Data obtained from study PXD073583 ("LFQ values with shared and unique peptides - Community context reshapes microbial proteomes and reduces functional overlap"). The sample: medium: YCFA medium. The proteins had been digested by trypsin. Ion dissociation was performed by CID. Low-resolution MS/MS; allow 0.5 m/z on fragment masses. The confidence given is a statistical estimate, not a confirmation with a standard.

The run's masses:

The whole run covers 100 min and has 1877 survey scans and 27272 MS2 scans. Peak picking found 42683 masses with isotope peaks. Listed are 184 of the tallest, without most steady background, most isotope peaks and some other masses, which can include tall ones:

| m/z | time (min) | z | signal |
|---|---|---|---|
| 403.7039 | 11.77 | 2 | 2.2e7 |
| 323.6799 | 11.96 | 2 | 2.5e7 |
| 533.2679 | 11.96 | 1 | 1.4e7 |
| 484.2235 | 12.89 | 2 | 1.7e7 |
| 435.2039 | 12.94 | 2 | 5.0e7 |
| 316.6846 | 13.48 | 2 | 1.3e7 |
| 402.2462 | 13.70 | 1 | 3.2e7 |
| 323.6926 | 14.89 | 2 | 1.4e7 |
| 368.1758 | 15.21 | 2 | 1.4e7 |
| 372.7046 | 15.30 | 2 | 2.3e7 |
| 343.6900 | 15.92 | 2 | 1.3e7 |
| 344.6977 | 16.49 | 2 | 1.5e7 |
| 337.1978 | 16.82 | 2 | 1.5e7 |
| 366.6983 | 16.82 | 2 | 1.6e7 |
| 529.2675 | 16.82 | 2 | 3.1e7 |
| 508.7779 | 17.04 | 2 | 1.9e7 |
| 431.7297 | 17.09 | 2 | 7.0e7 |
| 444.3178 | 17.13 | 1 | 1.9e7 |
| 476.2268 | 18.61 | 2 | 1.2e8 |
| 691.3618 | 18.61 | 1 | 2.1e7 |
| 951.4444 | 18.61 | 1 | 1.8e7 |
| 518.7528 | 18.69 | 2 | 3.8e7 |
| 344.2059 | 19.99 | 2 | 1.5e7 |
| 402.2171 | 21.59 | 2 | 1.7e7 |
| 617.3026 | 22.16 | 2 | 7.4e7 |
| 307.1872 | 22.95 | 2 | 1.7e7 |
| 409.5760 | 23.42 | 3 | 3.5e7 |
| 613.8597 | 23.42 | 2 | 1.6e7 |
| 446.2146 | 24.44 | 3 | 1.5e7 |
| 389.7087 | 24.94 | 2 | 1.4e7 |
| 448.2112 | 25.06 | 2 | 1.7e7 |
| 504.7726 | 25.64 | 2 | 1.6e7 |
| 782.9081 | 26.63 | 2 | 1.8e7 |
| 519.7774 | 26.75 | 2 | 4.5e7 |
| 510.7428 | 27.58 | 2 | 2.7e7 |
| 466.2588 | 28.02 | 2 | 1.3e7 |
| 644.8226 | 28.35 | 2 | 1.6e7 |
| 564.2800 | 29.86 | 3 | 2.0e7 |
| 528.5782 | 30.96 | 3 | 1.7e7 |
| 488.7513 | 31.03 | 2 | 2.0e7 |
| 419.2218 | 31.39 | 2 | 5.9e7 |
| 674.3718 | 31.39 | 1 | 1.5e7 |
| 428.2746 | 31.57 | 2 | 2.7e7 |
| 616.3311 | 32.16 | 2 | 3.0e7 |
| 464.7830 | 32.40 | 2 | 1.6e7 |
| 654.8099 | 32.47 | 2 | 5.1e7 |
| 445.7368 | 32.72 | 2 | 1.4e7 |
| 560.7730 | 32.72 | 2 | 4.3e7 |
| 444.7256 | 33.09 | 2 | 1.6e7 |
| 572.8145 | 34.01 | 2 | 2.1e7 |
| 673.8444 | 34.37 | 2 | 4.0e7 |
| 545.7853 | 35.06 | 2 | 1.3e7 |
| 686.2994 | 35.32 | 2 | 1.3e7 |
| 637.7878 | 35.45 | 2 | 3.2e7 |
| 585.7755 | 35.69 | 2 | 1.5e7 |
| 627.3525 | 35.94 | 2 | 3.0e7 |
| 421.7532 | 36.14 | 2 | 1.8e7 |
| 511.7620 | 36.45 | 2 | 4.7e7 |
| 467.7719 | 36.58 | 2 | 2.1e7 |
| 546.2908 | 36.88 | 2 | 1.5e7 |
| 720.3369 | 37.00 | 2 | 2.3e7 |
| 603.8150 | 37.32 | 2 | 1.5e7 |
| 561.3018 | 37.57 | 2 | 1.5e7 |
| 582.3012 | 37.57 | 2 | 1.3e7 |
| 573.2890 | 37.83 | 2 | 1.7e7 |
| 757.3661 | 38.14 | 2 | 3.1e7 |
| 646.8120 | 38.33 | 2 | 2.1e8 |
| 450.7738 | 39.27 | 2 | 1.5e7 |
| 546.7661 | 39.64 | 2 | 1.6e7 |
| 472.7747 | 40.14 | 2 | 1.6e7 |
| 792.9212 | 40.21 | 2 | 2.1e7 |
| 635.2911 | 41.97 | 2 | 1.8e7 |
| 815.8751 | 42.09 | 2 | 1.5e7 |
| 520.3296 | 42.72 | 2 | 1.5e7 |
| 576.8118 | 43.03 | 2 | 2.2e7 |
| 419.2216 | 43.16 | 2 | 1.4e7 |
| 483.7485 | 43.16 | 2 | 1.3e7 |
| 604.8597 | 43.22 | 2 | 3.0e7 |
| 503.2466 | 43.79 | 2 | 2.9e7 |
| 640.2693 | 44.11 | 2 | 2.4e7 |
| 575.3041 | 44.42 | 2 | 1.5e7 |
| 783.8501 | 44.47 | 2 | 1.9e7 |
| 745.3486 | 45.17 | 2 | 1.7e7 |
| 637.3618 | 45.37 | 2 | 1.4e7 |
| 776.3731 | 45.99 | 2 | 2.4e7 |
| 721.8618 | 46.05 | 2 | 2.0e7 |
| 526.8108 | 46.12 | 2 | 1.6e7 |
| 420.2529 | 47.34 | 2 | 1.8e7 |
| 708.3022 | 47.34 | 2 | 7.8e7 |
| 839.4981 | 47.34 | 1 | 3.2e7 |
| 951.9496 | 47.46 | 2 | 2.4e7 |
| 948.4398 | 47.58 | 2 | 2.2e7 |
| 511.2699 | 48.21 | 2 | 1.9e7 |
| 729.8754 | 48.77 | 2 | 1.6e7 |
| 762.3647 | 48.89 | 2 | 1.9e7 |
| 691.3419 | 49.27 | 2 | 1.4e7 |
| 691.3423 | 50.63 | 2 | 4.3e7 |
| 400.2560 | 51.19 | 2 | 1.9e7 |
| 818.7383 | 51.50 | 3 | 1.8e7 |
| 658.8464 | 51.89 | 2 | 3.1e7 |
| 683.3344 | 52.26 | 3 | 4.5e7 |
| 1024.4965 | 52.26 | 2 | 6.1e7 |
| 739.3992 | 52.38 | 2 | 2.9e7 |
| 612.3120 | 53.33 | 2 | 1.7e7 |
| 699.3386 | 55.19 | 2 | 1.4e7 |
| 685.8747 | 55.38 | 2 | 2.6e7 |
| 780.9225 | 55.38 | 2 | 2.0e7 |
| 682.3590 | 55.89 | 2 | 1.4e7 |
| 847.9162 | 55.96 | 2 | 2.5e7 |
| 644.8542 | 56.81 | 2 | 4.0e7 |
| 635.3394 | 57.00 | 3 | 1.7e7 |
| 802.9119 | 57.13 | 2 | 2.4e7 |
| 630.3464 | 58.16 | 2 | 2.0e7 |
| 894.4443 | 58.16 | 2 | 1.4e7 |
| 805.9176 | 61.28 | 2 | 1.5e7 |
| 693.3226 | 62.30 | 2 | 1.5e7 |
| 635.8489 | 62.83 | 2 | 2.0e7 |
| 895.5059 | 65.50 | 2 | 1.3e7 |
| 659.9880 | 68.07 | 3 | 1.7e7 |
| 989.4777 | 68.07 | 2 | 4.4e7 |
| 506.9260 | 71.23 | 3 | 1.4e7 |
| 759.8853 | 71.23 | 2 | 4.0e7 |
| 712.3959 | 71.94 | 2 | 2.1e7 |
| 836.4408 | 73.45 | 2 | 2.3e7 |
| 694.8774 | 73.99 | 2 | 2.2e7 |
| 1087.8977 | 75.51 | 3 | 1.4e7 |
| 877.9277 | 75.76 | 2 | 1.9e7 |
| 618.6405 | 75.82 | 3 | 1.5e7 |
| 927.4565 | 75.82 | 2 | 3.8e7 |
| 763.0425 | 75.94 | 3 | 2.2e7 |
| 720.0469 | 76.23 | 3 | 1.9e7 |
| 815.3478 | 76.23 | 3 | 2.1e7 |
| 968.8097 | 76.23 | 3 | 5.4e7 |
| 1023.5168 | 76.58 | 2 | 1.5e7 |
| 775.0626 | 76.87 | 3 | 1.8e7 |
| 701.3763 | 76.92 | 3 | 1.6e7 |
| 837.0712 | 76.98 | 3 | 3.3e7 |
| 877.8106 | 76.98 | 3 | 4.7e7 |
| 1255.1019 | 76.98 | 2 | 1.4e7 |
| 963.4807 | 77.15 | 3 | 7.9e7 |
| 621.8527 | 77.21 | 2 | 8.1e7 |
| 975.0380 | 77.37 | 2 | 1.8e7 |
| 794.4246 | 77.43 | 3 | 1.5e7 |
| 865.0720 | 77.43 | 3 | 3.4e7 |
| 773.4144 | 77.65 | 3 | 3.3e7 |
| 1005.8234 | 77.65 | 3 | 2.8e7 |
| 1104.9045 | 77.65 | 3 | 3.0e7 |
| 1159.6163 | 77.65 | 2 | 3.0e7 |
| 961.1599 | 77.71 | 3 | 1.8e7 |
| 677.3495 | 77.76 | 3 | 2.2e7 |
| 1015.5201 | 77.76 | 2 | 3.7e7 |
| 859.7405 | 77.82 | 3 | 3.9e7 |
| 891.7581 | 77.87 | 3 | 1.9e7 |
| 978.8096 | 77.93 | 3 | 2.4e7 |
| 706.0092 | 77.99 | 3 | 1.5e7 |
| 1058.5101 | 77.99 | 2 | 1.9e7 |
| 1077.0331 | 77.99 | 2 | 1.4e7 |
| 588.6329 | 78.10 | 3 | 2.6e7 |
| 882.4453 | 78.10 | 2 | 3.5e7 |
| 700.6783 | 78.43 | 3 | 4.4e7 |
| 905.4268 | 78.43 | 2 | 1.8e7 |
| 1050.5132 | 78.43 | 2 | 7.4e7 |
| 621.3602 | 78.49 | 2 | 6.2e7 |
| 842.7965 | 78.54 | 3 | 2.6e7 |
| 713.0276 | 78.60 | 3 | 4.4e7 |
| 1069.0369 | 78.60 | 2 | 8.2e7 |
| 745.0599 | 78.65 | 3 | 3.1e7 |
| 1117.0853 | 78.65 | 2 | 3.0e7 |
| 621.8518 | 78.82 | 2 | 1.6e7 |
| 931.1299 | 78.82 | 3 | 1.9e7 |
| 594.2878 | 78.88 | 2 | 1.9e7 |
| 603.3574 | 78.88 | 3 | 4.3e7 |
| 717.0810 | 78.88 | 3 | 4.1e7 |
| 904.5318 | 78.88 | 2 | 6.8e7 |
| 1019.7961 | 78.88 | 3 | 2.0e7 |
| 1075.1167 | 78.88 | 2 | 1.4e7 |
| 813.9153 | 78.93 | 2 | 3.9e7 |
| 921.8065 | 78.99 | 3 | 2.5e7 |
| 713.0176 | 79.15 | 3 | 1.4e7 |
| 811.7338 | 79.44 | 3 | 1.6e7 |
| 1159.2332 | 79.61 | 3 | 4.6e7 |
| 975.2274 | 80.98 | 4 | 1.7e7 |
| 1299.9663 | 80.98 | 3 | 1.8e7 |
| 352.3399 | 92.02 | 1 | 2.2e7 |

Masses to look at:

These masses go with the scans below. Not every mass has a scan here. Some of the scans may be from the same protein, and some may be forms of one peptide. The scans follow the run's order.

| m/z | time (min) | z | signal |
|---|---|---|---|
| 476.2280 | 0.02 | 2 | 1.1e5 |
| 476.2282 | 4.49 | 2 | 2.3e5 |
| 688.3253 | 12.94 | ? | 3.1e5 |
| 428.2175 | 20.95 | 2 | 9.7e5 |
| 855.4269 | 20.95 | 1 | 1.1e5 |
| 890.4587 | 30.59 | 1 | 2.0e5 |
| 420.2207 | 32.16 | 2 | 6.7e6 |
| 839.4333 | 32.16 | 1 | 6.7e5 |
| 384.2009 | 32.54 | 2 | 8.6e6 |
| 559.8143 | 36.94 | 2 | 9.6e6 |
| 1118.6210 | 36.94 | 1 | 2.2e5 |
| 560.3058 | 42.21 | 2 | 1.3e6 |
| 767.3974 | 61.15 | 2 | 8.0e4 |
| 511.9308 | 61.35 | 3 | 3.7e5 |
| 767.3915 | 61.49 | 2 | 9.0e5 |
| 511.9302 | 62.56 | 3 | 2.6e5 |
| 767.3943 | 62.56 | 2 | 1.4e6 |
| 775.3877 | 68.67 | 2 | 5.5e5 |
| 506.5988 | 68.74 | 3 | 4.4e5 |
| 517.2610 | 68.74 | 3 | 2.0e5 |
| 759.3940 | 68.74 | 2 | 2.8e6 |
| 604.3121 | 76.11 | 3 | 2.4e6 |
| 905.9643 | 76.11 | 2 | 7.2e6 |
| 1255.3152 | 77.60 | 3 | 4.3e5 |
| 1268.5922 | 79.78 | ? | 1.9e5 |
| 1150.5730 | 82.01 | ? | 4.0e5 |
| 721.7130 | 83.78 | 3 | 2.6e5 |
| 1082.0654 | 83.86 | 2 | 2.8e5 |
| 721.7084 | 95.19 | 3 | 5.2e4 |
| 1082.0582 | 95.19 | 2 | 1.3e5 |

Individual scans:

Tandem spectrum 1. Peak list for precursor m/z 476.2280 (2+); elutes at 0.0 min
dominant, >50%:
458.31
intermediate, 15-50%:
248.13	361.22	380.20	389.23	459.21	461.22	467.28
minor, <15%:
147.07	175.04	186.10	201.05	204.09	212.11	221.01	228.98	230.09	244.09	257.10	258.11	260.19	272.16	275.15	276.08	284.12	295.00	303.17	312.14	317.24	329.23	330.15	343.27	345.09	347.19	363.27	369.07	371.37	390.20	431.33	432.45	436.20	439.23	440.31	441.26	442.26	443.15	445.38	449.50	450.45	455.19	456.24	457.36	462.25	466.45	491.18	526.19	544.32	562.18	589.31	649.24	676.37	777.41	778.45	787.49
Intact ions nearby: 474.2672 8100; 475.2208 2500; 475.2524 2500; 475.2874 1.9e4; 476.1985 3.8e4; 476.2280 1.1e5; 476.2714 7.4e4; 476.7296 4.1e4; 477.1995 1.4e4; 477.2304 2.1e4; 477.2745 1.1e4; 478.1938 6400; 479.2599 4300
Best hit: SSTSQASQR 99%
Source protein: Acetyl-CoA carboxylase, carboxyltransferase component (SAMN02745229_02303, A0A1M5ZIK5, Butyrivibrio fibrisolvens)
Marked peaks: 380.20 -> y7-H2O^2 | 467.28 -> p-H2O^2 | 248.13 -> a3 | 461.22 -> y4 | 389.23 -> y7^2 | 676.37 -> y6 | 390.20 -> y3 | 777.41 -> y7 | 589.31 -> y5 | 562.18 -> b6 | 147.07 -> a2 | 491.18 -> b5 | 443.15 -> y4-H2O | 345.09 -> b4-H2O | 258.11 -> b3-H2O | 544.32 -> b6-H2O | 303.17 -> y2 | 276.08 -> b3 | 778.45 -> y7+i | 462.25 -> y4+i

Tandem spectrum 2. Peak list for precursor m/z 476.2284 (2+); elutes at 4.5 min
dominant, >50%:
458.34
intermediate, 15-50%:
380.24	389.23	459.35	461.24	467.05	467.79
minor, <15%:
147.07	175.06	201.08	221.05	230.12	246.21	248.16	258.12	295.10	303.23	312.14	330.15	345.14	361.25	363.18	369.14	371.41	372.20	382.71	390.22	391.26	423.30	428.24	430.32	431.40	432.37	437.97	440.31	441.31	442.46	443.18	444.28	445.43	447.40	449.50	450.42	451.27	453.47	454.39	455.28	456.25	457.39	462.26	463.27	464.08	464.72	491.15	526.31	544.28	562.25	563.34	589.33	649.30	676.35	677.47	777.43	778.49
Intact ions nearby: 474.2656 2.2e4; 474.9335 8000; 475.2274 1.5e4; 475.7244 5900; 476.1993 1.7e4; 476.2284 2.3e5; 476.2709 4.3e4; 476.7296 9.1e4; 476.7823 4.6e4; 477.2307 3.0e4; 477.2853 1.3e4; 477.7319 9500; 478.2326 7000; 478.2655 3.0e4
Same precursor as scan 1, but 4 min later. Recurring here: scan 1's b6, y2, y3, y4, y5, y6, y7 and y7^2.
Best hit: SSTSQASQR 99%
Source protein: Acetyl-CoA carboxylase, carboxyltransferase component (SAMN02745229_02303, A0A1M5ZIK5, Butyrivibrio fibrisolvens)
Marked peaks: 380.24 -> y7-H2O^2 | 467.05 -> p-H2O^2 | 389.23 -> y7^2 | 461.24 -> y4 | 390.22 -> y3 | 676.35 -> y6 | 777.43 -> y7 | 589.33 -> y5 | 248.16 -> a3 | 258.12 -> b3-H2O | 562.25 -> b6 | 491.15 -> b5 | 303.23 -> y2 | 544.28 -> b6-H2O | 345.14 -> b4-H2O | 443.18 -> y4-H2O | 363.18 -> b4 | 778.49 -> y7+i | 677.47 -> y6+i | 462.26 -> y4+i | 563.34 -> b6+i | 391.26 -> y3+i

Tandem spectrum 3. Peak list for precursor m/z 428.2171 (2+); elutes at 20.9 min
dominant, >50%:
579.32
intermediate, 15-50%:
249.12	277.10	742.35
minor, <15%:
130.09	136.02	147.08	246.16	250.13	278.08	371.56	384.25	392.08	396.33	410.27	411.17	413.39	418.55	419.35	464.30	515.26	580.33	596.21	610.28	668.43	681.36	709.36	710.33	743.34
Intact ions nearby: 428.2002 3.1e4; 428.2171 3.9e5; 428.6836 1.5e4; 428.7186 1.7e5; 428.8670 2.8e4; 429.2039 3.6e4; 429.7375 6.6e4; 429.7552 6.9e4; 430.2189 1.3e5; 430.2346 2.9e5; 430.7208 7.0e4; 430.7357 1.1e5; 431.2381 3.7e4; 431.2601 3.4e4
Best hit: IYDM[Oxidation]AVK 99%
Source protein: Acetyl-CoA carboxylase, carboxyltransferase component (SAMN02745229_02303, A0A1M5ZIK5, Butyrivibrio fibrisolvens)
Marked peaks: 579.32 -> y5 | 249.12 -> a2 | 742.35 -> y6 | 277.10 -> b2 | 580.33 -> y5+i | 709.36 -> b6 | 743.34 -> y6+i | 419.35 -> p-H2O^2 | 136.02 -> immonium Y | 392.08 -> b3 | 464.30 -> y4 | 147.08 -> y1 | 610.28 -> b5 | 710.33 -> b6+i | 246.16 -> y2

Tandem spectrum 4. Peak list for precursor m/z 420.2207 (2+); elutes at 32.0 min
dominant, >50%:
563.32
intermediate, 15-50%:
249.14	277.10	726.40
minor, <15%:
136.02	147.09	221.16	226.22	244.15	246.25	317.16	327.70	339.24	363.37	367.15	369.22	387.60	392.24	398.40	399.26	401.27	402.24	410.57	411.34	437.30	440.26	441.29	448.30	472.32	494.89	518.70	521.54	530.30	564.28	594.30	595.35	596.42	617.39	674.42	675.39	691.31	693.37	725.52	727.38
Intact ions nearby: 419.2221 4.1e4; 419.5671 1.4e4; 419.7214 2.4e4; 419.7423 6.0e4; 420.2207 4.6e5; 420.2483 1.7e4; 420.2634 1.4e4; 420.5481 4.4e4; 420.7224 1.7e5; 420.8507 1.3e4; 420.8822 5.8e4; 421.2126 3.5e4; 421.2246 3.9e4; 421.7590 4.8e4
Relative to scan 3, this peptide measures about 15.99 Da lighter. The peaks in common include scan 3's b2, b3, y1 and y2. Moved by the same mass: that scan's b5 to 594.30, b6 to 693.37, y4 to 448.30, y5 to 563.32, y6 to 726.40.
Best hit: IYDMAVK 99%
Source protein: Acetyl-CoA carboxylase, carboxyltransferase component (SAMN02745229_02303, A0A1M5ZIK5, Butyrivibrio fibrisolvens)
Marked peaks: 563.32 -> y5 | 726.40 -> y6 | 249.14 -> a2 | 277.10 -> b2 | 136.02 -> immonium Y | 448.30 -> y4 | 564.28 -> y5+i | 727.38 -> y6+i | 693.37 -> b6 | 392.24 -> b3 | 147.09 -> y1 | 594.30 -> b5 | 246.25 -> y2

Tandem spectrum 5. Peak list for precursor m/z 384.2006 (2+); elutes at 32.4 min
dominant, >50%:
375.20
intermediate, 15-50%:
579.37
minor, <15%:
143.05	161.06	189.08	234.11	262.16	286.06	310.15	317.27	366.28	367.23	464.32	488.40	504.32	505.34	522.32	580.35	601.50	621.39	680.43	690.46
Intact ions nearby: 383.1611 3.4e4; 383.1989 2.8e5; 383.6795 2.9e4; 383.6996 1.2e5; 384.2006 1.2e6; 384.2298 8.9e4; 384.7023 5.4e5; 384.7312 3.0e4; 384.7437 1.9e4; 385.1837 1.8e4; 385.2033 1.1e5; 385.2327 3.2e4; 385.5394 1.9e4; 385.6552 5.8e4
Best hit: STDFGLK 99%
Source protein: Acetyl-CoA carboxylase, carboxyltransferase component (SAMN02745229_02303, A0A1M5ZIK5, Butyrivibrio fibrisolvens)
Marked peaks: 375.20 -> p-H2O^2 | 579.37 -> y5 | 189.08 -> b2 | 464.32 -> y4 | 161.06 -> a2 | 680.43 -> y6 | 580.35 -> y5+i | 317.27 -> y3

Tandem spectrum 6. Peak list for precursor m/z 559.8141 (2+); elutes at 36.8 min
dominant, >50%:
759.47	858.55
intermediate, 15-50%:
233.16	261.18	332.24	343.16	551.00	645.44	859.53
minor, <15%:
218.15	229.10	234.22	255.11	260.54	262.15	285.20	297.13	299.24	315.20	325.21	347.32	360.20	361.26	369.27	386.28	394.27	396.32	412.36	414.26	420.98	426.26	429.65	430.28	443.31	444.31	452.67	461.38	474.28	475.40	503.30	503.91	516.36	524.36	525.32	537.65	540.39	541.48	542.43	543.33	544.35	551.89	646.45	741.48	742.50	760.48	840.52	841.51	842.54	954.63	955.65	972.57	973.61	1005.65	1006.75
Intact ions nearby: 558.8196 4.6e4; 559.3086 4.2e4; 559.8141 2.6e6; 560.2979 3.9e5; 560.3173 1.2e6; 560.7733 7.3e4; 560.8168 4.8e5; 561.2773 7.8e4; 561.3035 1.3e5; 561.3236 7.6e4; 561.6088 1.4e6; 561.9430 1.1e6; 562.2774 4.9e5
Best hit: LFVNSPNSIK 99%
Source protein: Acetyl-CoA carboxylase, carboxyltransferase component (SAMN02745229_02303, A0A1M5ZIK5, Butyrivibrio fibrisolvens)
Marked peaks: 858.55 -> y8 | 759.47 -> y7 | 551.00 -> p-H2O^2 | 261.18 -> b2 | 233.16 -> a2 | 645.44 -> y6 | 332.24 -> a3 | 760.48 -> y7+i | 841.51 -> b8-H2O or y8-NH3 | 360.20 -> b3 | 543.33 -> b5-H2O | 429.65 -> y8^2 | 474.28 -> b4 | 972.57 -> b9 | 503.30 -> y9^2 | 461.38 -> y4 | 646.45 -> y6+i | 840.52 -> y8-H2O | 741.48 -> y7-H2O | 1005.65 -> y9 | 955.65 -> b9-NH3 | 347.32 -> y3 | 954.63 -> b9-H2O | 361.26 -> b3+i | 540.39 -> y5-H2O | 475.40 -> b4+i | 973.61 -> b9+i | 1006.75 -> y9+i

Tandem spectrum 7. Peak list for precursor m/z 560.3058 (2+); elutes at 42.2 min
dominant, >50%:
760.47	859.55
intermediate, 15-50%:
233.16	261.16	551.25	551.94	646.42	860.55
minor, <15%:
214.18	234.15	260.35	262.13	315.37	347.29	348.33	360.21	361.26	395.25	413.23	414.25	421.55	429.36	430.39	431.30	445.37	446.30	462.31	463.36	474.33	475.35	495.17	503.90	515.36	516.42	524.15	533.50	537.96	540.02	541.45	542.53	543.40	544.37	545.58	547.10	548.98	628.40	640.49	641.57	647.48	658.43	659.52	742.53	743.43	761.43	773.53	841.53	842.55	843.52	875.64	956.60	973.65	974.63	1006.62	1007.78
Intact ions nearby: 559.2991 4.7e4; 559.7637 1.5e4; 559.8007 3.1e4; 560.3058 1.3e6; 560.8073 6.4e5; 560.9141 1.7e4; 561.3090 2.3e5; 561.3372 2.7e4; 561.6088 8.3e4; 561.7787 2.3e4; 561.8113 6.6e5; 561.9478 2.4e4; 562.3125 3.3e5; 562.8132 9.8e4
Compared with scan 6, the neutral mass is about 0.98 Da heavier. Recurring here: scan 6's b2, b3, b4 and y3.
Best hit: LFVNSPN[Deamidated]SIK 98%
Source protein: Acetyl-CoA carboxylase, carboxyltransferase component (SAMN02745229_02303, A0A1M5ZIK5, Butyrivibrio fibrisolvens)
Marked peaks: 859.55 -> y8 | 760.47 -> y7 | 551.25 -> p-H2O^2 | 261.16 -> b2 | 233.16 -> a2 | 646.42 -> y6 | 541.45 -> y5-H2O | 761.43 -> y7+i | 842.55 -> b8-H2O or y8-NH3 | 503.90 -> y9^2 | 360.21 -> b3 | 430.39 -> y8^2 | 347.29 -> y3 | 462.31 -> y4 | 841.53 -> y8-H2O | 474.33 -> b4 | 743.43 -> y7-NH3 | 647.48 -> y6+i | 742.53 -> y7-H2O | 260.35 -> y2 | 1006.62 -> y9 | 773.53 -> b7 | 973.65 -> b9 | 361.26 -> b3+i | 1007.78 -> y9+i | 974.63 -> b9+i | 463.36 -> y4+i | 475.35 -> b4+i

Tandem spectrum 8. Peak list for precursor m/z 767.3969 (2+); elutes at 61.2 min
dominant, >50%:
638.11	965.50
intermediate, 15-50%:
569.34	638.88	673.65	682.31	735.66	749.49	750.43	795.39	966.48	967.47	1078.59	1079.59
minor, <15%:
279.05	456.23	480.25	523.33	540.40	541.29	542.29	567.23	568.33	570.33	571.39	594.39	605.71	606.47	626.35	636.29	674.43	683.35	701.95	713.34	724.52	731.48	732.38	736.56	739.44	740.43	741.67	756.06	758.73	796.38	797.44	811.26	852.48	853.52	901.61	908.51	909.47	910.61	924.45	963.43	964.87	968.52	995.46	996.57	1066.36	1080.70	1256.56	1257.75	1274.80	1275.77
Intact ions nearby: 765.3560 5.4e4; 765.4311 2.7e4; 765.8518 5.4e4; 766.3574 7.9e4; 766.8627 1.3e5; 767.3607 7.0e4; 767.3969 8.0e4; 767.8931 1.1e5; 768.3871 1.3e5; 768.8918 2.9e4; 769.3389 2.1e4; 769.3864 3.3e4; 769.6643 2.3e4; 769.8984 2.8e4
Best hit: MGAPVIGLIDSTGM[Oxidation]R 90%
Source protein: Acetyl-CoA carboxylase, carboxyltransferase component (SAMN02745229_02303, A0A1M5ZIK5, Butyrivibrio fibrisolvens)
Marked peaks: 638.11 -> y12^2 | 965.50 -> y9 | 569.34 -> b6 | 682.31 -> y6 | 795.39 -> y7 | 1078.59 -> y10 | 1079.59 -> y10+i | 673.65 -> y13^2 | 739.44 -> b8 | 567.23 -> y5 | 796.38 -> y7+i | 758.73 -> p-H2O^2 | 852.48 -> b9 | 683.35 -> y6+i | 570.33 -> b6+i | 908.51 -> y8 | 456.23 -> b5 | 541.29 -> a6 | 568.33 -> y5+i | 626.35 -> b7 | 480.25 -> y4 | 701.95 -> y14^2 | 1274.80 -> y12

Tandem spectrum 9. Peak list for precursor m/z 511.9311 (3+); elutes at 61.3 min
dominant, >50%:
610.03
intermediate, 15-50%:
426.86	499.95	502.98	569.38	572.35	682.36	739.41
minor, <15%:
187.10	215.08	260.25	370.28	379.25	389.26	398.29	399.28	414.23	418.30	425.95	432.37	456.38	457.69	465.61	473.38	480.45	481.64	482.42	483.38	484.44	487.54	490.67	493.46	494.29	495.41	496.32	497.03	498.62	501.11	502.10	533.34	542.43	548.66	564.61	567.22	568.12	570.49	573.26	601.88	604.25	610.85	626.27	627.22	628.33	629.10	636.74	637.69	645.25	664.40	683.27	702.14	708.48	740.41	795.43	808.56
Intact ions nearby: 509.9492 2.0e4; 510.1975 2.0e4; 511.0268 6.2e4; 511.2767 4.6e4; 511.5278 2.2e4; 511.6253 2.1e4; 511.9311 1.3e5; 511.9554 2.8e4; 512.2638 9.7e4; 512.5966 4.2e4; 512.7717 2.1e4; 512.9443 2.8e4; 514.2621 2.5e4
The same neutral mass as scan 8, in a different charge state and at about the same time. The peaks in common include scan 8's b5, b6, b7, b8, y5, y6 and y7.
Best hit: MGAPVIGLIDSTGM[Oxidation]R 99%
Source protein: Acetyl-CoA carboxylase, carboxyltransferase component (SAMN02745229_02303, A0A1M5ZIK5, Butyrivibrio fibrisolvens)
Marked peaks: 569.38 -> b6 | 682.36 -> y6 | 739.41 -> b8 | 426.86 -> b9^2 | 567.22 -> y5 | 379.25 -> y3 | 484.44 -> b10^2 | 626.27 -> b7 | 795.43 -> y7 | 398.29 -> y7^2 | 483.38 -> y9^2 | 570.49 -> b6+i | 627.22 -> b7+i | 683.27 -> y6+i | 456.38 -> b5 | 568.12 -> y5+i | 260.25 -> b3 | 740.41 -> b8+i

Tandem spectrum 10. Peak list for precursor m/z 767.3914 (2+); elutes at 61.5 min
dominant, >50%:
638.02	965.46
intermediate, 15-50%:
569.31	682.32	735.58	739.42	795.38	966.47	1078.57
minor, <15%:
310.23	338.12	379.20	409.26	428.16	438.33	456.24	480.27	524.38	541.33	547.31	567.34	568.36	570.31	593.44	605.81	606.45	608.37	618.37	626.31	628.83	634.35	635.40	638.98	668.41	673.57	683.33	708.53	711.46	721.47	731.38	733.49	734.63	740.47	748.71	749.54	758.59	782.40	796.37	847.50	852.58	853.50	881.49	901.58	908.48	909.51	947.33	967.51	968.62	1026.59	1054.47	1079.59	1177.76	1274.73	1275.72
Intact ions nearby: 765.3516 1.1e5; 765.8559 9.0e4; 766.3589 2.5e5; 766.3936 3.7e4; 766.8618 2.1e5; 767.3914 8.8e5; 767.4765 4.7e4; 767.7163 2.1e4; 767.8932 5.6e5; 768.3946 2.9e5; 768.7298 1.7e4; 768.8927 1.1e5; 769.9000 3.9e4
Same neutral mass as scan 9, in a different charge state and at about the same time. Recurring here: scan 9's b5, b6, b7, b8, y3, y5, y6 and y7.
Best hit: MGAPVIGLIDSTGM[Oxidation]R 99%
Source protein: Acetyl-CoA carboxylase, carboxyltransferase component (SAMN02745229_02303, A0A1M5ZIK5, Butyrivibrio fibrisolvens)
Marked peaks: 638.02 -> y12^2 | 965.46 -> y9 | 795.38 -> y7 | 966.47 -> y9+i | 682.32 -> y6 | 1078.57 -> y10 | 569.31 -> b6 | 739.42 -> b8 | 908.48 -> y8 | 1079.59 -> y10+i | 852.58 -> b9 | 567.34 -> y5 | 673.57 -> y13^2 | 456.24 -> b5 | 1274.73 -> y12 | 541.33 -> a6 | 909.51 -> y8+i | 796.37 -> y7+i | 626.31 -> b7 | 480.27 -> y4 | 570.31 -> b6+i | 683.33 -> y6+i | 379.20 -> y3 | 740.47 -> b8+i | 853.50 -> b9+i | 721.47 -> b8-H2O | 428.16 -> a5 | 568.36 -> y5+i | 438.33 -> b5-H2O | 1275.72 -> y12+i | 1026.59 -> a11 | 1177.76 -> y11 | 711.46 -> a8 | 608.37 -> b7-H2O

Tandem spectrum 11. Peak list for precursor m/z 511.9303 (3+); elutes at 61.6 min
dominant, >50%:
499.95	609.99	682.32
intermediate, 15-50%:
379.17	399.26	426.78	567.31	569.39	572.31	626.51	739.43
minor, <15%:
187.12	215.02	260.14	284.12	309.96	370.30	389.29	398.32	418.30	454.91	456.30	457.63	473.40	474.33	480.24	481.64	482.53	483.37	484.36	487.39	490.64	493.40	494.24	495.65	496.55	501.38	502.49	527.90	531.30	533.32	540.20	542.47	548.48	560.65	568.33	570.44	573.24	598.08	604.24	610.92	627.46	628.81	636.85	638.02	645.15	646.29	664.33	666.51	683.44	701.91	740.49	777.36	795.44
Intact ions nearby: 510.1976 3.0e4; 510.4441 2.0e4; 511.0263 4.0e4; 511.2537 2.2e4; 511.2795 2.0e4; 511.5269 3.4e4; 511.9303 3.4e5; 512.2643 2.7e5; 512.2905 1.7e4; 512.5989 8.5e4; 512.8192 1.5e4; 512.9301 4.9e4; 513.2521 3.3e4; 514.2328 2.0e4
The same neutral mass as scan 10, at another charge and at about the same time. The peaks in common include that scan's b7, b8, y3, y4, y5, y6, y7 and y12^2.
Best hit: MGAPVIGLIDSTGM[Oxidation]R 99%
Source protein: Acetyl-CoA carboxylase, carboxyltransferase component (SAMN02745229_02303, A0A1M5ZIK5, Butyrivibrio fibrisolvens)
Marked peaks: 682.32 -> y6 | 739.43 -> b8 | 569.39 -> b6 | 426.78 -> b9^2 | 379.17 -> y3 | 567.31 -> y5 | 626.51 -> b7 | 370.30 -> b8^2 | 398.32 -> y7^2 | 480.24 -> y4 | 483.37 -> y9^2 | 683.44 -> y6+i | 701.91 -> y14^2 | 795.44 -> y7 | 664.33 -> y6-H2O | 638.02 -> y12^2 | 740.49 -> b8+i | 456.30 -> b5 | 527.90 -> b11^2 | 570.44 -> b6+i | 568.33 -> y5+i | 260.14 -> b3 | 627.46 -> b7+i | 454.91 -> y8^2

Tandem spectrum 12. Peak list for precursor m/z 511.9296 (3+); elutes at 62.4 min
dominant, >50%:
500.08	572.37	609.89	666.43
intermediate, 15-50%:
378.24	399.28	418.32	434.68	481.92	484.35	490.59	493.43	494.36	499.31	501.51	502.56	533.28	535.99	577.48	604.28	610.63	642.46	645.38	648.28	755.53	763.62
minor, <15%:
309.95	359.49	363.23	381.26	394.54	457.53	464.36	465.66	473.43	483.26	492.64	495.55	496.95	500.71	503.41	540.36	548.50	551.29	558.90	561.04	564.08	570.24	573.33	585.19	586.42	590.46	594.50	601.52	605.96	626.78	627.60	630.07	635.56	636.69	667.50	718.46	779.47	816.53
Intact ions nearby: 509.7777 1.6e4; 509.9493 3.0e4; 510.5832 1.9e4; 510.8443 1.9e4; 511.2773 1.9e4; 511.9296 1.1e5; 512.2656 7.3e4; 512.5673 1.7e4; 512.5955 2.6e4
Best hit: M[Oxidation]GAPVIGLIDSTGMR 99%
Source protein: Acetyl-CoA carboxylase, carboxyltransferase component (SAMN02745229_02303, A0A1M5ZIK5, Butyrivibrio fibrisolvens)
Marked peaks: 666.43 -> y6 | 434.68 -> b9^2 | 755.53 -> b8 | 535.99 -> b11^2 | 642.46 -> b7 | 551.29 -> y5 | 779.47 -> y7 | 363.23 -> y3 | 492.64 -> b10^2 | 464.36 -> y4 | 630.07 -> y12^2 | 667.50 -> y6+i

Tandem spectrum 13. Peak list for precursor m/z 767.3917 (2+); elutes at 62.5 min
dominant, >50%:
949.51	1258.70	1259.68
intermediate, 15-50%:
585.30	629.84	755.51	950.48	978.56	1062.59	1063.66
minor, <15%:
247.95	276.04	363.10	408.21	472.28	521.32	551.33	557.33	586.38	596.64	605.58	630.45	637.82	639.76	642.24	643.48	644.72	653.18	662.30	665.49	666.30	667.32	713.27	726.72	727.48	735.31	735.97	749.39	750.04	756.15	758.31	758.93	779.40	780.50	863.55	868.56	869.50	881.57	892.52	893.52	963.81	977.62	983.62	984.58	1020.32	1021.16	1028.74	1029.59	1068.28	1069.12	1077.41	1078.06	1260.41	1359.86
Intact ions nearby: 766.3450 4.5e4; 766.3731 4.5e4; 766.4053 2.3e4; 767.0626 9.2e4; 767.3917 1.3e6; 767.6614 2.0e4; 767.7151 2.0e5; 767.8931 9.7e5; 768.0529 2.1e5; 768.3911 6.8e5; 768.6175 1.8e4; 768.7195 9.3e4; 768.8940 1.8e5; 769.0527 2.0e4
Same neutral mass as scan 12, in a different charge state and at about the same time. The peaks in common include scan 12's b7, b8, y3, y5, y6, y7 and y12^2.
Best hit: M[Oxidation]GAPVIGLIDSTGMR 99%
Source protein: Acetyl-CoA carboxylase, carboxyltransferase component (SAMN02745229_02303, A0A1M5ZIK5, Butyrivibrio fibrisolvens)
Marked peaks: 1258.70 -> y12 | 1259.68 -> y12+i | 949.51 -> y9 | 1062.59 -> y10 | 629.84 -> y12^2 | 950.48 -> y9+i | 1063.66 -> y10+i | 755.51 -> b8 | 585.30 -> b6 | 666.30 -> y6 | 276.04 -> b3 | 779.40 -> y7 | 472.28 -> b5 | 551.33 -> y5 | 868.56 -> b9 | 665.49 -> y13^2 | 983.62 -> b10 | 892.52 -> y8 | 780.50 -> y7+i | 869.50 -> b9+i | 586.38 -> b6+i | 642.24 -> b7 | 363.10 -> y3 | 727.48 -> a8 | 667.32 -> y6+i | 557.33 -> a6 | 984.58 -> b10+i

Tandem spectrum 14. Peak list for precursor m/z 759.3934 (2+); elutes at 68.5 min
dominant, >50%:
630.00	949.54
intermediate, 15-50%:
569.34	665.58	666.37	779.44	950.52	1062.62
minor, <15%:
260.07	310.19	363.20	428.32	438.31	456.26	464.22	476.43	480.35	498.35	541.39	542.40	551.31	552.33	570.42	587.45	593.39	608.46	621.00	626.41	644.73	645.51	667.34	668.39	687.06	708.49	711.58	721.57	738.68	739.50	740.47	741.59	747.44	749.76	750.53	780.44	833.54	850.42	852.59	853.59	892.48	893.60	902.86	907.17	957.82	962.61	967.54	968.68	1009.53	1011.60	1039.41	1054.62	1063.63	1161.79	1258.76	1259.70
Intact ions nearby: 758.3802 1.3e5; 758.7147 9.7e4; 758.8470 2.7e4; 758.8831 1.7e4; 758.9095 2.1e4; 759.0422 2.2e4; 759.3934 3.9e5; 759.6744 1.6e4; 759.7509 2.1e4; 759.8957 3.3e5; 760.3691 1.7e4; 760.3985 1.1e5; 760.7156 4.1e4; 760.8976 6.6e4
Relative to scan 12, this peptide measures about 15.99 Da lighter. Recurring here: scan 12's y3, y4, y5, y6, y7 and y12^2. Shifted by that mass: scan 12's b7 to 626.41, b8 to 739.50.
Best hit: MGAPVIGLIDSTGMR 99%
Source protein: Acetyl-CoA carboxylase, carboxyltransferase component (SAMN02745229_02303, A0A1M5ZIK5, Butyrivibrio fibrisolvens)
Marked peaks: 630.00 -> y12^2 | 949.54 -> y9 | 1062.62 -> y10 | 779.44 -> y7 | 950.52 -> y9+i | 569.34 -> b6 | 666.37 -> y6 | 665.58 -> y13^2 | 892.48 -> y8 | 1063.63 -> y10+i | 739.50 -> b8 | 551.31 -> y5 | 1258.76 -> y12 | 852.59 -> b9 | 456.26 -> b5 | 780.44 -> y7+i | 967.54 -> b10 | 541.39 -> a6 | 1259.70 -> y12+i | 626.41 -> b7 | 893.60 -> y8+i | 740.47 -> b8+i | 363.20 -> y3 | 464.22 -> y4 | 750.53 -> p-H2O^2 | 570.42 -> b6+i | 667.34 -> y6+i | 853.59 -> b9+i | 428.32 -> a5 | 721.57 -> b8-H2O | 1161.79 -> y11 | 608.46 -> b7-H2O | 438.31 -> b5-H2O | 968.68 -> b10+i | 1054.62 -> b11

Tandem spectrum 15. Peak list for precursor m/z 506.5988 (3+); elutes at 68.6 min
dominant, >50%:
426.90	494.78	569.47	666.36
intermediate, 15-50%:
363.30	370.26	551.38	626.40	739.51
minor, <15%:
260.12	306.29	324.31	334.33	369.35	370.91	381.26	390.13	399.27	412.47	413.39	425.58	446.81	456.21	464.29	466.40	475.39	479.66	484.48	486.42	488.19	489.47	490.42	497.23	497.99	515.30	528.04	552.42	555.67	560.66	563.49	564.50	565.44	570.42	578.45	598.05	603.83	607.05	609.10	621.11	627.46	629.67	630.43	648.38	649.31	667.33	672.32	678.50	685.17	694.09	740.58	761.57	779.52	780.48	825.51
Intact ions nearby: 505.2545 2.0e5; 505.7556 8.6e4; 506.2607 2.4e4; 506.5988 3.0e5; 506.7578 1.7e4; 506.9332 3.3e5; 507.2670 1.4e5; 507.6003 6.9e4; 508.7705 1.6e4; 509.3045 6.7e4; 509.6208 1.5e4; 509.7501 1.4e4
Same neutral mass as scan 14, at another charge and at about the same time. Shared peaks include that scan's b7, b8, y3, y4, y5, y6 and y7.
Best hit: MGAPVIGLIDSTGMR 99%
Source protein: Acetyl-CoA carboxylase, carboxyltransferase component (SAMN02745229_02303, A0A1M5ZIK5, Butyrivibrio fibrisolvens)
Marked peaks: 426.90 -> b9^2 | 666.36 -> y6 | 569.47 -> b6 or b12-H2O^2 | 739.51 -> b8 | 363.30 -> y3 | 626.40 -> b7 | 370.26 -> b8^2 | 551.38 -> y5 | 598.05 -> b13-H2O^2 | 648.38 -> y6-H2O | 740.58 -> b8+i | 667.33 -> y6+i | 779.52 -> y7 | 390.13 -> y7^2 | 528.04 -> b11^2 | 464.29 -> y4 | 306.29 -> y2 | 627.46 -> b7+i | 446.81 -> y8^2 | 780.48 -> y7+i | 260.12 -> b3 | 552.42 -> y5+i

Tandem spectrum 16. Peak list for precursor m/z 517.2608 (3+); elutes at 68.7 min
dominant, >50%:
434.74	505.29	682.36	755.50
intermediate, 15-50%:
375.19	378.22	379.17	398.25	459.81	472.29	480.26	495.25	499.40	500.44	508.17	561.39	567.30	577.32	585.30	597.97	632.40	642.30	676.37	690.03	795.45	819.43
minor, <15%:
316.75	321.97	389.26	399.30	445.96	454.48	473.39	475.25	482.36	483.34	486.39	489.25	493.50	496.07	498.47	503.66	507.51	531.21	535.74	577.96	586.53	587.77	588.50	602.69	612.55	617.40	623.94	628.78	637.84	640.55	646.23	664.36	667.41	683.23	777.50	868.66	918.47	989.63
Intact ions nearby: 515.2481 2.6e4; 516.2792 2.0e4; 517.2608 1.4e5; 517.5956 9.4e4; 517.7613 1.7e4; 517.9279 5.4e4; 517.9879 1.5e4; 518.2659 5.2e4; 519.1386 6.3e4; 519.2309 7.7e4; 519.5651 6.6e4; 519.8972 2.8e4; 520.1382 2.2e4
Against scan 8, this peptide measures about 15.98 Da heavier. Recurring here: that scan's y4, y5, y6, y7 and y12^2. Shifted by that mass: that scan's b5 to 472.29, b6 to 585.30, b7 to 642.30, b8 to 755.50, b9 to 868.66.
Best hit: M[Oxidation]GAPVIGLIDSTGM[Oxidation]R 99%
Source protein: Acetyl-CoA carboxylase, carboxyltransferase component (SAMN02745229_02303, A0A1M5ZIK5, Butyrivibrio fibrisolvens)
Marked peaks: 682.36 -> y6 | 755.50 -> b8 | 434.74 -> b9^2 | 378.22 -> b8^2 | 642.30 -> b7 | 379.17 -> y3 | 577.32 -> b12-H2O^2 | 567.30 -> y5 | 585.30 -> b6 | 795.45 -> y7 | 398.25 -> y7^2 | 480.26 -> y4 | 472.29 -> b5 | 664.36 -> y13-H2O^2 or y6-H2O | 683.23 -> y6+i | 637.84 -> y12^2 | 535.74 -> b11^2 | 445.96 -> y8-H2O^2 | 868.66 -> b9

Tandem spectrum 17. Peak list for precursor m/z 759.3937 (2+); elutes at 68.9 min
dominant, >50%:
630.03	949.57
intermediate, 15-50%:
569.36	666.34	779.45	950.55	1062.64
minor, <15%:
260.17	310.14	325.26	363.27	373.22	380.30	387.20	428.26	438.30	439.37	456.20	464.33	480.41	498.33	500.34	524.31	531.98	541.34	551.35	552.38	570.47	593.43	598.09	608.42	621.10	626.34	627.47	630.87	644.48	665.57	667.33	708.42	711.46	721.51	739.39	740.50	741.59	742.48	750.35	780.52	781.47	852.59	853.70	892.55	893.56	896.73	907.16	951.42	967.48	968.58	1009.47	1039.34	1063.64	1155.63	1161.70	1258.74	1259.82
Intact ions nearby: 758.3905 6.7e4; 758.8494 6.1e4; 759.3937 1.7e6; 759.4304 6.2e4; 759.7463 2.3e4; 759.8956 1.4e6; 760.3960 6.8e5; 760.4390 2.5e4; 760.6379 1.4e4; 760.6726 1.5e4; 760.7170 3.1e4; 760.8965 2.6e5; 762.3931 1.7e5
Same precursor as scan 14 and at about the same time. Recurring here: scan 14's y7, y8, y9, y10, y11, y12, y12^2 and y13^2.
Best hit: MGAPVIGLIDSTGMR 99%
Source protein: Acetyl-CoA carboxylase, carboxyltransferase component (SAMN02745229_02303, A0A1M5ZIK5, Butyrivibrio fibrisolvens)
Marked peaks: 630.03 -> y12^2 | 949.57 -> y9 | 1062.64 -> y10 | 779.45 -> y7 | 950.55 -> y9+i | 569.36 -> b6 | 666.34 -> y6 | 665.57 -> y13^2 | 892.55 -> y8 | 739.39 -> b8 | 1063.64 -> y10+i | 551.35 -> y5 or b6-H2O | 852.59 -> b9 | 1258.74 -> y12 | 456.20 -> b5 | 780.52 -> y7+i | 541.34 -> a6 | 967.48 -> b10 | 626.34 -> b7 | 1259.82 -> y12+i | 667.33 -> y6+i | 363.27 -> y3 | 740.50 -> b8+i | 893.56 -> y8+i | 464.33 -> y4 | 438.30 -> b5-H2O | 1161.70 -> y11 | 968.58 -> b10+i | 428.26 -> a5 | 853.70 -> b9+i | 570.47 -> b6+i | 750.35 -> p-H2O^2 | 721.51 -> b8-H2O | 531.98 -> y10^2 | 260.17 -> b3 | 627.47 -> b7+i | 1155.63 -> b12 | 608.42 -> b7-H2O

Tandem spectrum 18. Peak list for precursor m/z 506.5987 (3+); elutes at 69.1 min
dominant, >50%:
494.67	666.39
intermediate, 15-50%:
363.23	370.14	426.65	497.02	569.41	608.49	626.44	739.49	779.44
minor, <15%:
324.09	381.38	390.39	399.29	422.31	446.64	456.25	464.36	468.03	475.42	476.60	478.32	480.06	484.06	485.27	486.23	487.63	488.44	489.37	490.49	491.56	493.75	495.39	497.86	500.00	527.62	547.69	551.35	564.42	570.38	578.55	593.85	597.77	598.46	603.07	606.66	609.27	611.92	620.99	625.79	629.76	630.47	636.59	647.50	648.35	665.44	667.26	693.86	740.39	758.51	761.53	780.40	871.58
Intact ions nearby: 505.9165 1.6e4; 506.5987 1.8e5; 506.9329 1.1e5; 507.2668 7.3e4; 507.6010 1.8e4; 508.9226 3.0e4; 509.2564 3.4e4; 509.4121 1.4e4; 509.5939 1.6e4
Same precursor as scan 15 and at about the same time. Shared peaks include that scan's b8, b9^2, y3, y4, y5, y6, y7 and y7^2.
Best hit: MGAPVIGLIDSTGMR 99%
Source protein: Acetyl-CoA carboxylase, carboxyltransferase component (SAMN02745229_02303, A0A1M5ZIK5, Butyrivibrio fibrisolvens)
Marked peaks: 666.39 -> y6 | 569.41 -> b6 | 426.65 -> b9^2 | 739.49 -> b8 | 363.23 -> y3 | 626.44 -> b7 | 779.44 -> y7 | 551.35 -> y5 | 648.35 -> y6-H2O | 390.39 -> y7^2 | 475.42 -> y9^2 or b10-H2O^2 | 464.36 -> y4 | 667.26 -> y6+i | 665.44 -> y13^2 | 740.39 -> b8+i | 780.40 -> y7+i | 456.25 -> b5 | 570.38 -> b6+i

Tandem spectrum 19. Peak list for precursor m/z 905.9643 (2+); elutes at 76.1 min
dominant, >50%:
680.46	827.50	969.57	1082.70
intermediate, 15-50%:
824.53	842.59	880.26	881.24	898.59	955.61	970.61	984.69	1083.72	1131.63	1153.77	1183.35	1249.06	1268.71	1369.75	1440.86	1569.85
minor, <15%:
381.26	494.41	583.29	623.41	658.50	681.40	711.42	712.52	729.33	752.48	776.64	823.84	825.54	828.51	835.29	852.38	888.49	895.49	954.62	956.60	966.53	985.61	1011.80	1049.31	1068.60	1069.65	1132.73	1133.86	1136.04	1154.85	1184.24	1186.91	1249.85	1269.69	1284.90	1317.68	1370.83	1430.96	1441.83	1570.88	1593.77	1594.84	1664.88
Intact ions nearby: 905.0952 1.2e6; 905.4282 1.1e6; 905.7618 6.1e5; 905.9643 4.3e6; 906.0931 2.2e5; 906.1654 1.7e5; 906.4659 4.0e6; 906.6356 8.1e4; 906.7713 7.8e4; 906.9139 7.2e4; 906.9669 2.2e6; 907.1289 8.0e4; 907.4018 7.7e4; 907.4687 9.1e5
Best hit: LQEATDALAAFGEIYAK 99%
Source protein: Acetyl-CoA carboxylase, carboxyltransferase component (SAMN02745229_02303, A0A1M5ZIK5, Butyrivibrio fibrisolvens)
Marked peaks: 969.57 -> y9 | 827.50 -> y7 | 680.46 -> y6 | 1082.70 -> y10 | 970.61 -> y9+i | 1569.85 -> y15 | 1153.77 -> y11 | 1131.63 -> b11 | 984.69 -> b10 | 898.59 -> y8 | 1369.75 -> y13 | 842.59 -> b8 | 1268.71 -> y12 | 1083.72 -> y10+i | 824.53 -> b8-H2O | 1440.86 -> y14 | 1570.88 -> y15+i | 828.51 -> y7+i | 1269.69 -> y12+i | 729.33 -> b7 | 681.40 -> y6+i | 711.42 -> b7-H2O | 1317.68 -> b13 | 381.26 -> y3 | 494.41 -> y4 | 985.61 -> b10+i | 966.53 -> b10-H2O | 1593.77 -> b15 | 1370.83 -> y13+i | 623.41 -> y5 | 1154.85 -> y11+i | 776.64 -> y15-H2O^2 | 1664.88 -> b16 | 1132.73 -> b11+i | 1441.83 -> y14+i | 1594.84 -> b15+i | 658.50 -> b6 | 895.49 -> b9-H2O

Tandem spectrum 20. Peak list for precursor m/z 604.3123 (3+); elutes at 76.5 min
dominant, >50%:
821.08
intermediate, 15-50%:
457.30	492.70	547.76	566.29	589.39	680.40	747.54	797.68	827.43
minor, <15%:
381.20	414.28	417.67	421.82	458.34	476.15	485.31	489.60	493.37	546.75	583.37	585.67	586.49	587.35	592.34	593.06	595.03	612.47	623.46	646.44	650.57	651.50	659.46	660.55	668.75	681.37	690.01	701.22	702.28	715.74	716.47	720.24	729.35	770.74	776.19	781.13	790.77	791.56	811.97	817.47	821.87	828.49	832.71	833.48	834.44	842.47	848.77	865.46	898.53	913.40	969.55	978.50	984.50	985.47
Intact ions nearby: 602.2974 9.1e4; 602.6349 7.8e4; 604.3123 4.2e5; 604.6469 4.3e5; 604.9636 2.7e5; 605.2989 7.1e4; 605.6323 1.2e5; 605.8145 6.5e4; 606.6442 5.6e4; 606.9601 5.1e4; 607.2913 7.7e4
Same neutral mass as scan 19, in a different charge state and at about the same time. Recurring here: scan 19's b8, b10, y3, y5, y6, y7, y8 and y9.
Best hit: LQEATDALAAFGEIYAK 90%
Source protein: Acetyl-CoA carboxylase, carboxyltransferase component (SAMN02745229_02303, A0A1M5ZIK5, Butyrivibrio fibrisolvens)
Marked peaks: 680.40 -> y6 | 827.43 -> y7 | 457.30 -> b9^2 | 566.29 -> b11^2 | 492.70 -> b10^2 | 797.68 -> b15^2 | 984.50 -> b10 | 476.15 -> y4-H2O or y9-H2O^2 | 681.37 -> y6+i | 595.03 -> b12^2 | 898.53 -> y8 | 842.47 -> b8 | 828.49 -> y7+i | 913.40 -> b9 | 381.20 -> y3 | 729.35 -> b7 | 985.47 -> b10+i | 623.46 -> y5 | 969.55 -> y9

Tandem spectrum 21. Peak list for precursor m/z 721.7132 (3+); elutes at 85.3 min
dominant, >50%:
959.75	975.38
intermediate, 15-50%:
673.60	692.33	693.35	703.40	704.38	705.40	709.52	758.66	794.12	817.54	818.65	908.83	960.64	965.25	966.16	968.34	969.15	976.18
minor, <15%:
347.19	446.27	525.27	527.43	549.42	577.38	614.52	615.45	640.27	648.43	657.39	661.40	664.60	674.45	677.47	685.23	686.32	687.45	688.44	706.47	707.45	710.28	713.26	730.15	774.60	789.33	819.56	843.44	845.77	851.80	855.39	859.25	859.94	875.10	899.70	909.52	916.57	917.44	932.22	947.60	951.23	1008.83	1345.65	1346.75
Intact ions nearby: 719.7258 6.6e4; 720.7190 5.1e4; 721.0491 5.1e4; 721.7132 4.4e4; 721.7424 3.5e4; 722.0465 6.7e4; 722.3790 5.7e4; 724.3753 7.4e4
Best hit: INALLDENSFVEIGAMVTAR 90%
Source protein: Acetyl-CoA carboxylase, carboxyltransferase component (SAMN02745229_02303, A0A1M5ZIK5, Butyrivibrio fibrisolvens)
Marked peaks: 959.75 -> b18^2 | 705.40 -> y7 | 908.83 -> b17^2 | 968.34 -> y18^2 | 794.12 -> b15^2 | 758.66 -> b14^2 | 673.60 -> b12^2 | 577.38 -> y5 | 347.19 -> y3 | 706.47 -> y7+i | 446.27 -> y4 | 687.45 -> y7-H2O | 648.43 -> y6 | 1345.65 -> b12 | 640.27 -> b6 | 525.27 -> b5 | 1346.75 -> b12+i | 947.60 -> y9 | 730.15 -> b13^2 | 664.60 -> b12-H2O^2

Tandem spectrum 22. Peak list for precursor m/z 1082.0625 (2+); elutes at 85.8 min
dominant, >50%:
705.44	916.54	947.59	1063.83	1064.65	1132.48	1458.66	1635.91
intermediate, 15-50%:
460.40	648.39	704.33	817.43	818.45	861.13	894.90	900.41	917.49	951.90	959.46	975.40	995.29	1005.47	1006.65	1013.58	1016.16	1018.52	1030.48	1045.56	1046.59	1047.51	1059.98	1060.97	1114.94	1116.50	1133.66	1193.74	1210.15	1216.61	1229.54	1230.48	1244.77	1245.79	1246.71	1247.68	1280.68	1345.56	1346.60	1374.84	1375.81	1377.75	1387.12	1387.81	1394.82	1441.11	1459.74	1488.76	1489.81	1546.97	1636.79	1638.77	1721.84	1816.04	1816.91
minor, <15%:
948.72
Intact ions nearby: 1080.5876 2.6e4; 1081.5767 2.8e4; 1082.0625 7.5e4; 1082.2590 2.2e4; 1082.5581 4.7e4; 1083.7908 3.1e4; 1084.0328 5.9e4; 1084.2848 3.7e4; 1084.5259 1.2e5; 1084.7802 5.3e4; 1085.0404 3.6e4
The same neutral mass as scan 21, at another charge. Shared peaks include scan 21's b12, y6, y7 and y9.
Best hit: INALLDENSFVEIGAMVTAR 99%
Source protein: Acetyl-CoA carboxylase, carboxyltransferase component (SAMN02745229_02303, A0A1M5ZIK5, Butyrivibrio fibrisolvens)
Marked peaks: 705.44 -> y7 | 947.59 -> y9 | 1458.66 -> b13 | 1046.59 -> y10 | 1345.56 -> b12 | 1394.82 -> y13 | 1638.77 -> y15 | 1047.51 -> y10+i | 1280.68 -> y12 | 1459.74 -> b13+i | 1816.91 -> b17 | 1377.75 -> y13-NH3 | 1216.61 -> b11 | 1193.74 -> y11 | 1346.60 -> b12+i | 648.39 -> y6 | 948.72 -> y9+i

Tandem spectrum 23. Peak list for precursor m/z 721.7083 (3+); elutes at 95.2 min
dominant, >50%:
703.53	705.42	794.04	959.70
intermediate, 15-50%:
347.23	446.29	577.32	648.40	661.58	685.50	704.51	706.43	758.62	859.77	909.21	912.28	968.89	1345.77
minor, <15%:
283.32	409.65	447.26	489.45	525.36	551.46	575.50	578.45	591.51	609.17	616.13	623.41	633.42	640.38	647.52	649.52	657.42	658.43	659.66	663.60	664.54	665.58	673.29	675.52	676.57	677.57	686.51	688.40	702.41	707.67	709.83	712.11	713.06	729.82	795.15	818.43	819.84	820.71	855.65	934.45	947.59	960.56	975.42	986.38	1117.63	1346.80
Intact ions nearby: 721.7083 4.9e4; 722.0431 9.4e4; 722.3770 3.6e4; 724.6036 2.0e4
Same neutral mass as scan 22, at another charge, but 9 min later. Recurring here: that scan's b12, y6, y7 and y9.
Best hit: INALLDENSFVEIGAMVTAR 99%
Source protein: Acetyl-CoA carboxylase, carboxyltransferase component (SAMN02745229_02303, A0A1M5ZIK5, Butyrivibrio fibrisolvens)
Marked peaks: 705.42 -> y7 | 794.04 -> b15^2 | 959.70 -> b18^2 | 909.21 -> b17^2 | 859.77 -> b16^2 | 758.62 -> b14^2 | 446.29 -> y4 | 577.32 -> y5 | 648.40 -> y6 | 706.43 -> y7+i | 1345.77 -> b12 | 968.89 -> y18^2 | 347.23 -> y3 | 819.84 -> y15^2 | 525.36 -> b5 | 818.43 -> y8 | 640.38 -> b6 | 673.29 -> b12^2 | 947.59 -> y9 | 649.52 -> y6+i | 447.26 -> y4+i | 1346.80 -> b12+i | 664.54 -> b12-H2O^2 | 729.82 -> b13^2 | 578.45 -> y5+i | 623.41 -> b6-NH3 | 609.17 -> b11^2 | 1117.63 -> b10 | 688.40 -> y7-NH3 | 409.65 -> y8^2

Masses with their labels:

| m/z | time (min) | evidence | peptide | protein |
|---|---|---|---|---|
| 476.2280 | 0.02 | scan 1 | SSTSQASQR | Acetyl-CoA carboxylase, carboxyltransferase component (A0A1M5ZIK5) |
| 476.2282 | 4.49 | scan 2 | SSTSQASQR | Acetyl-CoA carboxylase, carboxyltransferase component (A0A1M5ZIK5) |
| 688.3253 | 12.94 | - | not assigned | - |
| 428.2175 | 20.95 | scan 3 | IYDM[Oxidation]AVK | Acetyl-CoA carboxylase, carboxyltransferase component (A0A1M5ZIK5) |
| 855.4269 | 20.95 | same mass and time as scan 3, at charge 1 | IYDM[Oxidation]AVK | Acetyl-CoA carboxylase, carboxyltransferase component (A0A1M5ZIK5) |
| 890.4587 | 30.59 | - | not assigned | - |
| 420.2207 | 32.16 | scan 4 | IYDMAVK | Acetyl-CoA carboxylase, carboxyltransferase component (A0A1M5ZIK5) |
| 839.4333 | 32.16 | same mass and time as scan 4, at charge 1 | IYDMAVK | Acetyl-CoA carboxylase, carboxyltransferase component (A0A1M5ZIK5) |
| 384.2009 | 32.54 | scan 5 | STDFGLK | Acetyl-CoA carboxylase, carboxyltransferase component (A0A1M5ZIK5) |
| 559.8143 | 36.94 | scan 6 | LFVNSPNSIK | Acetyl-CoA carboxylase, carboxyltransferase component (A0A1M5ZIK5) |
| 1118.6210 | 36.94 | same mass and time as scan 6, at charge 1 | LFVNSPNSIK | Acetyl-CoA carboxylase, carboxyltransferase component (A0A1M5ZIK5) |
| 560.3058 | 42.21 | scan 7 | LFVNSPN[Deamidated]SIK | Acetyl-CoA carboxylase, carboxyltransferase component (A0A1M5ZIK5) |
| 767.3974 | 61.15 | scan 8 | MGAPVIGLIDSTGM[Oxidation]R | Acetyl-CoA carboxylase, carboxyltransferase component (A0A1M5ZIK5) |
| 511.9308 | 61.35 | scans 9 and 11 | MGAPVIGLIDSTGM[Oxidation]R | Acetyl-CoA carboxylase, carboxyltransferase component (A0A1M5ZIK5) |
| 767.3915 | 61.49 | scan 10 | MGAPVIGLIDSTGM[Oxidation]R | Acetyl-CoA carboxylase, carboxyltransferase component (A0A1M5ZIK5) |
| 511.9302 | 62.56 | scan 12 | M[Oxidation]GAPVIGLIDSTGMR | Acetyl-CoA carboxylase, carboxyltransferase component (A0A1M5ZIK5) |
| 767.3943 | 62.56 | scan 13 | M[Oxidation]GAPVIGLIDSTGMR | Acetyl-CoA carboxylase, carboxyltransferase component (A0A1M5ZIK5) |
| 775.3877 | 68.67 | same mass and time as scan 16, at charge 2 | M[Oxidation]GAPVIGLIDSTGM[Oxidation]R | Acetyl-CoA carboxylase, carboxyltransferase component (A0A1M5ZIK5) |
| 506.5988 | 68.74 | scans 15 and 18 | MGAPVIGLIDSTGMR | Acetyl-CoA carboxylase, carboxyltransferase component (A0A1M5ZIK5) |
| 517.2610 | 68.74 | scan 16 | M[Oxidation]GAPVIGLIDSTGM[Oxidation]R | Acetyl-CoA carboxylase, carboxyltransferase component (A0A1M5ZIK5) |
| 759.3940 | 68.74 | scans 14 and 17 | MGAPVIGLIDSTGMR | Acetyl-CoA carboxylase, carboxyltransferase component (A0A1M5ZIK5) |
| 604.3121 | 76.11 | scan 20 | LQEATDALAAFGEIYAK | Acetyl-CoA carboxylase, carboxyltransferase component (A0A1M5ZIK5) |
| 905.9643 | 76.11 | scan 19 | LQEATDALAAFGEIYAK | Acetyl-CoA carboxylase, carboxyltransferase component (A0A1M5ZIK5) |
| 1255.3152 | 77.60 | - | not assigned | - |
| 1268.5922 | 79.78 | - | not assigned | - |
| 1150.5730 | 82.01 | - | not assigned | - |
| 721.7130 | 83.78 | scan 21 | INALLDENSFVEIGAMVTAR | Acetyl-CoA carboxylase, carboxyltransferase component (A0A1M5ZIK5) |
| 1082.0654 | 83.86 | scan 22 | INALLDENSFVEIGAMVTAR | Acetyl-CoA carboxylase, carboxyltransferase component (A0A1M5ZIK5) |
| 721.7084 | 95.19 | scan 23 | INALLDENSFVEIGAMVTAR | Acetyl-CoA carboxylase, carboxyltransferase component (A0A1M5ZIK5) |
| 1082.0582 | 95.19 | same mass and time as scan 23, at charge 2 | INALLDENSFVEIGAMVTAR | Acetyl-CoA carboxylase, carboxyltransferase component (A0A1M5ZIK5) |

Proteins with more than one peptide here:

- Scans 1, 2, 3, 4, 5, 6, 7, 8, 9, 10, 11, 12, 13, 14, 15, 16, 17, 18, 19, 20, 21, 22 and 23: 7 peptides of Acetyl-CoA carboxylase, carboxyltransferase component (SAMN02745229_02303, A0A1M5ZIK5, Butyrivibrio fibrisolvens). These scans cover residues 2-37, 83-121 and 162-171 of its 473 residues.